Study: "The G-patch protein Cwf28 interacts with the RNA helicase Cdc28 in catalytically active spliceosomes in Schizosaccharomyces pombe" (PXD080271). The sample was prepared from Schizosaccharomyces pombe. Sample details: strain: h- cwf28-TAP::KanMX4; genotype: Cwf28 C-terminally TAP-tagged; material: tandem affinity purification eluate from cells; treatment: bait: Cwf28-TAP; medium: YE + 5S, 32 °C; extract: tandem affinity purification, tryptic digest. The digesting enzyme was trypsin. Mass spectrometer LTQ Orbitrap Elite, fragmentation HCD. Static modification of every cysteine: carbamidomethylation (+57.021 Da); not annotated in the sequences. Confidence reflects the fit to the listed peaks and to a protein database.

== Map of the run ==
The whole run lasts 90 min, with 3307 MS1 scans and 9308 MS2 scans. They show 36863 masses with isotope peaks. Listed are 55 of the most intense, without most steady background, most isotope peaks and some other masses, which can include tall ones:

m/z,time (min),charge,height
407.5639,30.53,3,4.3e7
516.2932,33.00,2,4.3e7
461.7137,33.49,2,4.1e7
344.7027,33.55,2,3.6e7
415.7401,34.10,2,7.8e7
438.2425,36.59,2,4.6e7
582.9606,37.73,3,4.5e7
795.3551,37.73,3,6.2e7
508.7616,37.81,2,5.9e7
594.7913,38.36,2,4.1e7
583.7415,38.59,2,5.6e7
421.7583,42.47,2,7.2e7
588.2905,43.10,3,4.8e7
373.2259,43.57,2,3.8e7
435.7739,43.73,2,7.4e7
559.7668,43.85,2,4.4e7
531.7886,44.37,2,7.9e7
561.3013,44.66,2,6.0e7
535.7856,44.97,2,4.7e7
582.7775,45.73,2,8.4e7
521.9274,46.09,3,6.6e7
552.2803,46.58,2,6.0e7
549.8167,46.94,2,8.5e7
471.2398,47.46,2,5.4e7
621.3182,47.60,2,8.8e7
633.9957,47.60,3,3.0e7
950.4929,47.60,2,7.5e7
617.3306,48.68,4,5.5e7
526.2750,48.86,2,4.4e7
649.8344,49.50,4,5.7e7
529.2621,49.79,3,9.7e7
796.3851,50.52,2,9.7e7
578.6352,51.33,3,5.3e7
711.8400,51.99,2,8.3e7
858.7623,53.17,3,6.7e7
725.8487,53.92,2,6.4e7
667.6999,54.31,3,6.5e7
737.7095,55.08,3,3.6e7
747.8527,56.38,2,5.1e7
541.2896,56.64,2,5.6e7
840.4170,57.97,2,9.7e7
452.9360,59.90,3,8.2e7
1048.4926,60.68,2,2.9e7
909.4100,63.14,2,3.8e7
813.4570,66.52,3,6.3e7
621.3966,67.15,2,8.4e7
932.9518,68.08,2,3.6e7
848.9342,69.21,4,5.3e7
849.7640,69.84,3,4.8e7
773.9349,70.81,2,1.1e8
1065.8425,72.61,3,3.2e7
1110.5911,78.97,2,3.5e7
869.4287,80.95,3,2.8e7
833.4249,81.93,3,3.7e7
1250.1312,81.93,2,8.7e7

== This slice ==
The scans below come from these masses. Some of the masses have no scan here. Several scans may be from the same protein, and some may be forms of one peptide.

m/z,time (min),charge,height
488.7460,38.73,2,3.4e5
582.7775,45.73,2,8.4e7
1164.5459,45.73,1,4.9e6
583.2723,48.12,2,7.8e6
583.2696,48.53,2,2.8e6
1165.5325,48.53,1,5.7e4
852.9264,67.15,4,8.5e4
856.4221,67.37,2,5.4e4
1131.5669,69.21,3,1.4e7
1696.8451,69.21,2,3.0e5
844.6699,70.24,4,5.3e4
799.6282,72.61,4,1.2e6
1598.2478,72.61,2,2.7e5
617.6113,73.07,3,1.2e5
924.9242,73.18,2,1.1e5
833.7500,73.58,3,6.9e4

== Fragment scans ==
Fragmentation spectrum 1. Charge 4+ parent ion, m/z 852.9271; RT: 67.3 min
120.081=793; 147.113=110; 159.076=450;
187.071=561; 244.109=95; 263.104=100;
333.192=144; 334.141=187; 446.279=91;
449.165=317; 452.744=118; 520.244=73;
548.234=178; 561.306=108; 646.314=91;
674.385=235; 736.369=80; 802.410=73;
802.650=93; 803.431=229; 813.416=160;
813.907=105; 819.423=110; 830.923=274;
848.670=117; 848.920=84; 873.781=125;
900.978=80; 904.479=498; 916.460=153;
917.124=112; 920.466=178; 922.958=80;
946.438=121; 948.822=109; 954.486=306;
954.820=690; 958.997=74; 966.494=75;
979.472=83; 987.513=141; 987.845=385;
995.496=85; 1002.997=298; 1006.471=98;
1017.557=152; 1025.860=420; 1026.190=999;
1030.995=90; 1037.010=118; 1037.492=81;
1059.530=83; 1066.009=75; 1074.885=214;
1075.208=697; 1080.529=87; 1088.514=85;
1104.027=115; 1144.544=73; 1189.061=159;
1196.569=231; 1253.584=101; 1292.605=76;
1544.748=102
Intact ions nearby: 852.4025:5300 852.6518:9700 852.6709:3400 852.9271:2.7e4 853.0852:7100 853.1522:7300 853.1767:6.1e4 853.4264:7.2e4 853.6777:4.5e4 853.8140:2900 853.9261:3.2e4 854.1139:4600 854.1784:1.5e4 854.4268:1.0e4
Best candidate: DAFDVNQRPTFLGM[+15.9949]GAKPVDSELTELDIWK (prob. 99%)
Source protein: Pre-mRNA-splicing factor cwf28 (cwf28, O43031)
Fragment matches:
1026.190 b28+++
120.081 imm. F
954.820 y25+++ iso1
187.071 b2
904.479 y7
159.076 a2
1025.860 y27+++
987.845 y26+++ iso1
449.165 b4
954.486 y25+++
1002.997 y18++
674.385 y5
1196.569 b22++
803.431 y6
1074.885 y28+++
334.141 b3
548.234 b5
916.460 y24+++
1017.557 y8
333.192 y2
987.513 y26+++
873.781 y23+++
946.438 b8
452.744 y7++
848.670 p-NH3++++
147.113 y1
561.306 y4
1544.748 b14-CH4SO
263.104 int. FD
446.279 y3
646.314 b11++
1030.995 b19++
1088.514 b20++
848.920 p-NH3++++ iso1
1059.530 y19++
900.978 y16++
1144.544 b10
520.244 a5

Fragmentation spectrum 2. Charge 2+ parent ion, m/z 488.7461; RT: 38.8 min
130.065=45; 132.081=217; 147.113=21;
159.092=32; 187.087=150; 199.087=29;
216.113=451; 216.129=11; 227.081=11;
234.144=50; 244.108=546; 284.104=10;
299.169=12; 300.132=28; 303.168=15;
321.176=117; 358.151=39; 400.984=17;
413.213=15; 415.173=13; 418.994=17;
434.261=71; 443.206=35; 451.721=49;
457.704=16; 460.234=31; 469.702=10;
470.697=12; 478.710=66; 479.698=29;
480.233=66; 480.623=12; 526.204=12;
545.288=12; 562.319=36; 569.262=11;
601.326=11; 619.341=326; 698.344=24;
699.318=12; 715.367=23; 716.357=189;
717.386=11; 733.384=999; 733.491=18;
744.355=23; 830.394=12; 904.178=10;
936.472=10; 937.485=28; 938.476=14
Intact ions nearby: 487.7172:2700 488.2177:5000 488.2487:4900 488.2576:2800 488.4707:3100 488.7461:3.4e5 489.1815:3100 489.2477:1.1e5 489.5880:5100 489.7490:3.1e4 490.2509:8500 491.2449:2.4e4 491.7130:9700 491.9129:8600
Best candidate: GWNGQLSSK (prob. 99%)
Source protein: Pre-mRNA-splicing factor cwf28 (cwf28, O43031)
Fragment matches:
733.384 y7
244.108 b2
216.113 a2
619.341 y6
716.357 y7-NH3
321.176 y3
434.261 y4
480.233 p-NH3++
234.144 y2
451.721 y8-NH3++
358.151 b3
562.319 y5
159.092 imm. W
460.234 y8++
300.132 int. NGQ
715.367 y7-H2O
147.113 y1
413.213 int. NGQL
303.168 y3-H2O
415.173 b4
526.204 b5-NH3
299.169 int. GQL
545.288 y5-NH3
601.326 y6-H2O

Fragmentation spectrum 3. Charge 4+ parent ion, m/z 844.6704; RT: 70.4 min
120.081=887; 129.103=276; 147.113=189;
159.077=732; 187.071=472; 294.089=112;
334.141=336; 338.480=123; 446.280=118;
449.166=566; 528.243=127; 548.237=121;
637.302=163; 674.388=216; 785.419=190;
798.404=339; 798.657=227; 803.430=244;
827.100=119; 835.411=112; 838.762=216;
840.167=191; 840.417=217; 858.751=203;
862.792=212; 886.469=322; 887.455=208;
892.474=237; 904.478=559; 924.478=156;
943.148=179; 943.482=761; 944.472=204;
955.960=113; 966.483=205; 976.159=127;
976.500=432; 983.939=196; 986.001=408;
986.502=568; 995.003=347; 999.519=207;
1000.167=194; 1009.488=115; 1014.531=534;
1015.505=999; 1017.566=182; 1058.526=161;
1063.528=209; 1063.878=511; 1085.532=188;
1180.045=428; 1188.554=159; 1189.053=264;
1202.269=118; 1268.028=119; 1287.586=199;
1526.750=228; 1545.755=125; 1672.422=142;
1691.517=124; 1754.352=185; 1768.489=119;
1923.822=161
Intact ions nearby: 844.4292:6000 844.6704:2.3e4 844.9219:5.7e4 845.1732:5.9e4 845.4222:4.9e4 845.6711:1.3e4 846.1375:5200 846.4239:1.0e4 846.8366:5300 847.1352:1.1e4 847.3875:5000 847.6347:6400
Best candidate: DAFDVN[-17.0265]QRPTFLGMGAKPVDSELTELDIWK (prob. 20%); alternatively DAFDVNQ[-17.0265]RPTFLGMGAKPVDSELTELDIWK (prob. 15%); alternatively anything else (prob. 65%)
Too few site-determining ions to place the modification firmly.
Source protein: Pre-mRNA-splicing factor cwf28 (cwf28, O43031), if the peptide is right
Fragment matches for the first candidate:
120.081 imm. F
943.482 y25+++
159.077 a2
986.502 y18-NH3++
449.166 b4
904.478 y7
1063.878 y28+++
187.071 b2
976.500 y26+++
1180.045 b22++
986.001 y18-H2O++
995.003 y18++
334.141 b3
886.469 y7-H2O
129.103 y1-H2O
803.430 y6
840.417 p-NH3++++
674.388 y5
887.455 y7-NH3
966.483 y17++
840.167 p-H2O++++
785.419 y6-H2O
147.113 y1
1017.566 y8
548.237 b5
446.280 y3
955.960 b18-H2O++

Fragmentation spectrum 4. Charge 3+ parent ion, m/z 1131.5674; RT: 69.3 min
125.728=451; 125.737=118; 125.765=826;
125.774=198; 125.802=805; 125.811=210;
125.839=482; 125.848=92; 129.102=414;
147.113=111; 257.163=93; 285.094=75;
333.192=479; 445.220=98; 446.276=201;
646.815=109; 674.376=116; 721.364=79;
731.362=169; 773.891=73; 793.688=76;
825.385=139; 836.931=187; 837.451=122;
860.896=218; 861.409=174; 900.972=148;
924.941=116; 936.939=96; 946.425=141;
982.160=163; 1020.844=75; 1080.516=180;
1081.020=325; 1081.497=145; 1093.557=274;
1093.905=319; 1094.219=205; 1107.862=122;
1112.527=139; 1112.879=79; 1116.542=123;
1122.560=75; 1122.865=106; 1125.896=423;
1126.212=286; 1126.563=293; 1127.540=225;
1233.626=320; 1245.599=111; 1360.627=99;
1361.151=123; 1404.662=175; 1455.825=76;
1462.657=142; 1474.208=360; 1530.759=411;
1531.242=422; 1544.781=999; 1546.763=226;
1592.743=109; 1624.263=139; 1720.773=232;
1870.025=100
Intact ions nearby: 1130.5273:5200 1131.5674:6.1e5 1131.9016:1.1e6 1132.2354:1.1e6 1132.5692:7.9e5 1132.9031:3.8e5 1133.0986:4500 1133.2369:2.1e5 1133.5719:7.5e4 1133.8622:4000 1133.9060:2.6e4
Against scan 1, the neutral mass is about 16.00 Da lighter. Recurring here: that scan's b8, y1, y2, y3, y5 and y16++. Shifted by that mass, divided by the ion's charge: that scan's b20++ to 1080.516.
Best candidate: DAFDVNQRPTFLGMGAKPVDSELTELDIWK (prob. 90%)
Source protein: Pre-mRNA-splicing factor cwf28 (cwf28, O43031)
Fragment matches:
1544.781 y13
333.192 y2
1125.896 p-NH3+++
129.102 y1-H2O
1530.759 b28++
1474.208 b27++
1081.020 b20++ iso1
1233.626 y10
1720.773 b16
860.896 b16++
446.276 y3
836.931 y14++
1080.516 b20++
1404.662 b12
731.362 b13++
900.972 y16++
946.425 b8
825.385 b15++
1116.542 y20-NH3++
674.376 y5
924.941 b17++
147.113 y1
1592.743 b14

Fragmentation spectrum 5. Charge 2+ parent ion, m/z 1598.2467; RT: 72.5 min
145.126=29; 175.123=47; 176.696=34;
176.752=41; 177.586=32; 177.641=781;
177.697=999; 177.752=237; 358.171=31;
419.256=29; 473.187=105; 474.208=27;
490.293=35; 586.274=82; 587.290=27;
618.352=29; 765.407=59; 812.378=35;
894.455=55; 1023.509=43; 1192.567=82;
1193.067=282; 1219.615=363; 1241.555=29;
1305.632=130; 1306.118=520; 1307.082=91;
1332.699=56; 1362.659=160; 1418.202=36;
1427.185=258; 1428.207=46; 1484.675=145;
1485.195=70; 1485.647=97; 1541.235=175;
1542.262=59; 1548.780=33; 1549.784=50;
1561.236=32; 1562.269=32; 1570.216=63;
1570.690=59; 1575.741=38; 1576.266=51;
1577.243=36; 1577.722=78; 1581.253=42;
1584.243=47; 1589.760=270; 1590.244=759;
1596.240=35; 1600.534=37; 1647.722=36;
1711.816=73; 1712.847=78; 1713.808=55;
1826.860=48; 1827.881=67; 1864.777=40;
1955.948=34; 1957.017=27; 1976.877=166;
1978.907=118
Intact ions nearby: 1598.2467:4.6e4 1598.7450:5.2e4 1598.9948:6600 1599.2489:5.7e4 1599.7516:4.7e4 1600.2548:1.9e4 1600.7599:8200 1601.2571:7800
Best candidate: DIDELPEPSNMKDYSEIPVEEFGAAMLR (prob. 90%)
Source protein: Pre-mRNA-splicing factor cwf28 (cwf28, O43031)
Fragment matches:
1219.615 y11
1589.760 p-NH3++
1976.877 b17
1484.675 b13
1305.632 y23++
473.187 b4
586.274 b5
1192.567 y21++
1711.816 y15
765.407 y7
1332.699 y12
894.455 y8
1549.784 y14 iso1
1826.860 y16
1023.509 y9
1647.722 b14
812.378 b7
1548.780 y14
1241.555 b11

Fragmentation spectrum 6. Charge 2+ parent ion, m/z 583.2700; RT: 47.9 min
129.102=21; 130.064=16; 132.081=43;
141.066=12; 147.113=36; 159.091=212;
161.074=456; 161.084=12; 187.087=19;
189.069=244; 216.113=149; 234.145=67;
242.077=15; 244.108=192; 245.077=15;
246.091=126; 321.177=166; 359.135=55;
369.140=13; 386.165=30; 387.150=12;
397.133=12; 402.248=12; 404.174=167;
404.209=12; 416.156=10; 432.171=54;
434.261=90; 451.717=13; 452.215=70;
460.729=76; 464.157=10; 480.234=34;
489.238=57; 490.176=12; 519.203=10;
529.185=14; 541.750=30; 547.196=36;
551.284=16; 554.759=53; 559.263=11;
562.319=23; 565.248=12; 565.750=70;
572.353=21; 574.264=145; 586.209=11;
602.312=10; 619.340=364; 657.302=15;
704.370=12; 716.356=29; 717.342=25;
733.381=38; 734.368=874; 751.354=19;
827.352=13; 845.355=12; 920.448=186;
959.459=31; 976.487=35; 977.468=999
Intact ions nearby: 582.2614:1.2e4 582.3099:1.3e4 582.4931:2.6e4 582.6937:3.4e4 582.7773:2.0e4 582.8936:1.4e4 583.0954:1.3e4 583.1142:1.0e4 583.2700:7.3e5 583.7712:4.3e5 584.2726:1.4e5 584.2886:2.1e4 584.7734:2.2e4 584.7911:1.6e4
Relative to scan 2, the neutral mass is about 189.05 Da heavier. Shared peaks include scan 2's y1, y2, y3, y4, y5 and y6. Shifted by that mass, divided by the ion's charge: scan 2's b3 to 547.196 (b5 here), y8++ to 554.759 (y10++ here).
Best candidate: GMGWN[+0.9840]GQLSSK (prob. 99%)
Source protein: Pre-mRNA-splicing factor cwf28 (cwf28, O43031)
Fragment matches:
977.468 y9
734.368 y7
161.074 a2
619.340 y6
189.069 b2
159.091 imm. W
244.108 int. GW
920.448 y8
404.174 a4
321.177 y3
216.113 int. GW-CO
574.264 p-H2O++
246.091 b3
434.261 y4
460.729 y8++
452.215 y8-NH3++
234.145 y2
489.238 y9++
359.135 int. GWN[+0.9840]
432.171 b4
554.759 y10++
547.196 b5
147.113 y1
480.234 y9-H2O++
959.459 y9-H2O
716.356 y7-H2O
717.342 y7-NH3
562.319 y5
129.102 y1-H2O
529.185 b5-H2O
827.352 b8-H2O
451.717 y8-H2O++
845.355 b8
490.176 int. MGWN[+0.9840]
586.209 b6-H2O
602.312 y6-NH3
416.156 int. GWN[+0.9840]G
519.203 a5

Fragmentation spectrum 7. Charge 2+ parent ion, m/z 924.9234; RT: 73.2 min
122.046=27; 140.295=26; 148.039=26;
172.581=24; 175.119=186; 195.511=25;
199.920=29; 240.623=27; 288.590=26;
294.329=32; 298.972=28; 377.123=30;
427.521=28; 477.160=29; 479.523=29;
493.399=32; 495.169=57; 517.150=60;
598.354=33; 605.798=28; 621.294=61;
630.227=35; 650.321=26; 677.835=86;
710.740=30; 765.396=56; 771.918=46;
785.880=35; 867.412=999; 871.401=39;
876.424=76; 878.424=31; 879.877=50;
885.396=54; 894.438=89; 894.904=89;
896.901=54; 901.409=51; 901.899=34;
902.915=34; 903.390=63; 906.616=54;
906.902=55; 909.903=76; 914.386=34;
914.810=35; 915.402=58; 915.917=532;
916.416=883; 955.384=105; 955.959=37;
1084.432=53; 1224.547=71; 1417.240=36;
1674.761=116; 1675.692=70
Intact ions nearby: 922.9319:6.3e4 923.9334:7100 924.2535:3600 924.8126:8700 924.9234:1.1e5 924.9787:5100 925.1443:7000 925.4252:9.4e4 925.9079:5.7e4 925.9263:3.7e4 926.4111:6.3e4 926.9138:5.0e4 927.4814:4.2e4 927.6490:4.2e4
Best candidate: none found

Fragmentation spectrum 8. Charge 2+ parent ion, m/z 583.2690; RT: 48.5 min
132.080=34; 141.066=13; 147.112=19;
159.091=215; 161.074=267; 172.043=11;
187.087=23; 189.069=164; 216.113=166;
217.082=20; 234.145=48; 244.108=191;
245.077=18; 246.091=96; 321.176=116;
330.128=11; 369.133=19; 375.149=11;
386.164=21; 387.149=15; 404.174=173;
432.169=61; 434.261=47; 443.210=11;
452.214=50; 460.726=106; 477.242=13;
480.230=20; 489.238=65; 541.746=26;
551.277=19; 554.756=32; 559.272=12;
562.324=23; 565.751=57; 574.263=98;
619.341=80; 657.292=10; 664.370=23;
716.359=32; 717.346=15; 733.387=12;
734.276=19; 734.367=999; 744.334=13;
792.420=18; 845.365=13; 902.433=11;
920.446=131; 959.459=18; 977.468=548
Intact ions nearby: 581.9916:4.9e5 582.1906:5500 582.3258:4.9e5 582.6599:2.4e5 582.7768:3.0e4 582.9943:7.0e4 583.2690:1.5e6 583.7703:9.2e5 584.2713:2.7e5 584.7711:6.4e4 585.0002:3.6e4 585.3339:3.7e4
Same precursor as scan 6. Recurring here: that scan's y5, y6, y7, y8, y8++, y9, y9++ and y10++.
Best candidate: GMGWN[+0.9840]GQLSSK (prob. 99%)
Source protein: Pre-mRNA-splicing factor cwf28 (cwf28, O43031)
Fragment matches:
734.367 y7
977.468 y9
161.074 a2
159.091 imm. W
244.108 int. GW
404.174 a4
216.113 int. GW-CO
189.069 b2
920.446 y8
321.176 y3
460.726 y8++
574.263 p-H2O++
246.091 b3
619.341 y6
489.238 y9++
432.169 b4
452.214 y8-NH3++
234.145 y2
434.261 y4
554.756 y10++
716.359 y7-H2O
562.324 y5
480.230 y9-H2O++
147.112 y1
959.459 y9-H2O
717.346 y7-NH3
845.365 b8
902.433 y8-H2O
375.149 int. MGW

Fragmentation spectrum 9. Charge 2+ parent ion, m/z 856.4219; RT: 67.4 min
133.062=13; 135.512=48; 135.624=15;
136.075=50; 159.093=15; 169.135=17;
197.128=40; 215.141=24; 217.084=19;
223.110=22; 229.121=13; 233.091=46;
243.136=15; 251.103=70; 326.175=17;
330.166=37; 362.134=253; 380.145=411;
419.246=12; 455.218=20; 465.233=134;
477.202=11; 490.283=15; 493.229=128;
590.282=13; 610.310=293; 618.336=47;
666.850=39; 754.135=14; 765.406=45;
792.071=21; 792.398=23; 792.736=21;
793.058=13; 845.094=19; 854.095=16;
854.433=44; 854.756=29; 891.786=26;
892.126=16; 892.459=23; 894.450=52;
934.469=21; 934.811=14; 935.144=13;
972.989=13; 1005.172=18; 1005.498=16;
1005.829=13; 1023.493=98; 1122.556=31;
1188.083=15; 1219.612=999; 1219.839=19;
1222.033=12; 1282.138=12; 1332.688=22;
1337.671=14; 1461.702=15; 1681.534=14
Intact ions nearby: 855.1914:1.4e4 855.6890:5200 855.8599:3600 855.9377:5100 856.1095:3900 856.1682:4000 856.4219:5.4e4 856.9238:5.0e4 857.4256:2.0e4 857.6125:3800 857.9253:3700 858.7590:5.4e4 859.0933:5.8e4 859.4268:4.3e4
Compared with scan 5, this peptide measures about 1483.65 Da lighter. Recurring here: that scan's y7, y8, y9, y11 and y12. Shifted by that mass: scan 5's b17 to 493.229 (b4 here).
Best candidate: YSEIPVEEFGAAMLR (prob. 99%)
Source protein: Pre-mRNA-splicing factor cwf28 (cwf28, O43031)
Fragment matches:
1219.612 y11
380.145 b3
610.310 y11++
362.134 b3-H2O
465.233 a4
493.229 b4
1023.493 y9
251.103 b2
894.450 y8
136.075 imm. Y
618.336 y6
233.091 b2-H2O
765.406 y7
197.128 int. PV
666.850 y12++
330.166 int. SEI
1122.556 y10
215.141 int. EI-CO
1332.688 y12
223.110 a2
169.135 int. PV-CO
243.136 int. EI
490.283 y4
590.282 b5
419.246 y3

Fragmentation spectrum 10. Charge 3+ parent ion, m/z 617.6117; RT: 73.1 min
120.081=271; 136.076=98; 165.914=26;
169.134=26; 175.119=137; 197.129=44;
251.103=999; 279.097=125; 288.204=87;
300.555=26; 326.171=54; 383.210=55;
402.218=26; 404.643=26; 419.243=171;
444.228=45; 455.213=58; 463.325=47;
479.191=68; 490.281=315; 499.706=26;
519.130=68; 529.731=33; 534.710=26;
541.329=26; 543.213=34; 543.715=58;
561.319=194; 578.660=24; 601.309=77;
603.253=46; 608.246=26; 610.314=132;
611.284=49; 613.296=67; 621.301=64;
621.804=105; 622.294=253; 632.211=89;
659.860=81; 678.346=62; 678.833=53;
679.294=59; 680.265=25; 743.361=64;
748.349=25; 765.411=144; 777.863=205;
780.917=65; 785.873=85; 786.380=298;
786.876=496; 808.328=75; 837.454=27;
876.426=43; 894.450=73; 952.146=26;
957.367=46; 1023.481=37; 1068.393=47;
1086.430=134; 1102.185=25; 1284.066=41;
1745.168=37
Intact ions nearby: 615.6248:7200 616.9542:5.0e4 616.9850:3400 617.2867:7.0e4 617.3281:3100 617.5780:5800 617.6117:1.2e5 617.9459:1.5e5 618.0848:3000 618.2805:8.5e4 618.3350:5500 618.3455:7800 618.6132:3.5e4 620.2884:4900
Compared with scan 9, the neutral mass is about 138.98 Da heavier. The peaks in common include scan 9's y3, y4, y7, y8, y9 and y11++. Moved by the same mass: scan 9's b3 to 519.130 (b4 here), b4 to 632.211 (b5 here).
Best candidate: DYSEIPVEEFGAAMLR, carrying an aluminium ion in place of three protons (+23.958 Da) at an undetermined site (prob. 90%)
Source protein: Pre-mRNA-splicing factor cwf28 (cwf28, O43031)
Fragment matches:
251.103 a2
786.876 y14++
490.281 y4
120.081 imm. F
777.863 y14-H2O++
561.319 y5
419.243 y3
765.411 y7
175.119 y1
1086.430 b9
610.314 y11++
279.097 b2
136.076 imm. Y
632.211 b5
288.204 y2
601.309 y6-NH3
894.450 y8
519.130 b4
743.361 y13++
455.213 int. PVEE
383.210 y7++
326.171 int. PVE
1068.393 b9-H2O
957.367 b8
197.129 int. PV
876.426 y8-H2O
1023.481 y9
402.218 y3-NH3
169.134 int. PV-CO

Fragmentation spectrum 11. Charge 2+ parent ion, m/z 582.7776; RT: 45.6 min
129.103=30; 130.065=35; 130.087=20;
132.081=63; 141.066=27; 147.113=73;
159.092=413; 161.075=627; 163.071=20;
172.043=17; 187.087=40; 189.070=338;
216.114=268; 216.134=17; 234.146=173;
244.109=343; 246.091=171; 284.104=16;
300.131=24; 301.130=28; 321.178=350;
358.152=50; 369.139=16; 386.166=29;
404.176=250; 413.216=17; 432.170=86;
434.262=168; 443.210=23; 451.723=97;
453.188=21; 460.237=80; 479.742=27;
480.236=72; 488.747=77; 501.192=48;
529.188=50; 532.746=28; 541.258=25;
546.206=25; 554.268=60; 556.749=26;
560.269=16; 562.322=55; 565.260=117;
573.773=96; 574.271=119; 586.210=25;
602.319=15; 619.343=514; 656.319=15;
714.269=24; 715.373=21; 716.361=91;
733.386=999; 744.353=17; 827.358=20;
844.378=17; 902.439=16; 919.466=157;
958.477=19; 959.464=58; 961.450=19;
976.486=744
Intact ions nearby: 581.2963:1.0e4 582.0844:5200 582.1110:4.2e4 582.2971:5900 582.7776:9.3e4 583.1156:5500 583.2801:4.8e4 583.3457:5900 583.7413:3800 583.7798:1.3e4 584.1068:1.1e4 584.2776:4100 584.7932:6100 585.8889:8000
Compared with scan 8, this peptide measures about 0.98 Da lighter. The peaks in common include scan 8's b3, b4, y1, y2, y3, y4, y5 and y6. Moved by the same mass, divided by the ion's charge: scan 8's b8 to 844.378, y7 to 733.386, y8 to 919.466, y8++ to 460.237, y9 to 976.486.
Best candidate: GMGWNGQLSSK (prob. 99%)
Source protein: Pre-mRNA-splicing factor cwf28 (cwf28, O43031)
Fragment matches:
733.386 y7
976.486 y9
161.075 a2
619.343 y6
159.092 imm. W
321.178 y3
244.109 int. GW
189.070 b2
216.114 int. GW-CO
404.176 a4
234.146 y2
246.091 b3
434.262 y4
919.466 y8
574.271 p-H2O++ iso1
451.723 y8-NH3++
573.773 p-H2O++
716.361 y7-NH3
432.170 b4
460.237 y8++
488.747 y9++
147.113 y1
480.236 y9-NH3++
554.268 y10++
959.464 y9-NH3
562.322 y5
529.188 b5-NH3
358.152 int. GWN
129.103 y1-H2O
301.130 int. WN
479.742 y9-H2O++
586.210 b6-NH3
300.131 int. NGQ
714.269 b7-NH3
715.373 y7-H2O
827.358 b8-NH3
130.087 y1-NH3
958.477 y9-H2O
413.216 int. NGQL
844.378 b8
216.134 y2-H2O
902.439 y8-NH3
602.319 y6-NH3

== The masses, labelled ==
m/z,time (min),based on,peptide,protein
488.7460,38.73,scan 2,GWNGQLSSK,cwf28
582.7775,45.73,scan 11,GMGWNGQLSSK,cwf28
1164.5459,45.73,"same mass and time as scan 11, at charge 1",GMGWNGQLSSK,cwf28
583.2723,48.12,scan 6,GMGWN[+0.9840]GQLSSK,cwf28
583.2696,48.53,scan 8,GMGWN[+0.9840]GQLSSK,cwf28
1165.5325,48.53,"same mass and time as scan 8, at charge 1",GMGWN[+0.9840]GQLSSK,cwf28
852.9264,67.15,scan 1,DAFDVNQRPTFLGM[+15.9949]GAKPVDSELTELDIWK,cwf28
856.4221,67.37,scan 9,YSEIPVEEFGAAMLR,cwf28
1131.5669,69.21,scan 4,DAFDVNQRPTFLGMGAKPVDSELTELDIWK,cwf28
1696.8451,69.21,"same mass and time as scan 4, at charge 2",DAFDVNQRPTFLGMGAKPVDSELTELDIWK,cwf28
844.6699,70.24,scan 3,DAFDVN[-17.0265]QRPTFLGMGAKPVDSELTELDIWK (only a guess),"cwf28, if the peptide is right"
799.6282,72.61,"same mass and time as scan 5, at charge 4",DIDELPEPSNMKDYSEIPVEEFGAAMLR,cwf28
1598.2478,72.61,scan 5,DIDELPEPSNMKDYSEIPVEEFGAAMLR,cwf28
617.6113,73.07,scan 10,"DYSEIPVEEFGAAMLR plus an aluminium ion in place of three protons (+23.958 Da), site not determined",cwf28
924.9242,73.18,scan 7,no label,-
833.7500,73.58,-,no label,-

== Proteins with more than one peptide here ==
- Scans 1, 2, 4, 5, 6, 8, 9, 10 and 11: 6 peptides of Pre-mRNA-splicing factor cwf28 (cwf28, O43031). These scans cover residues 175-243 of its 381 residues. Scan 3 may belong here too.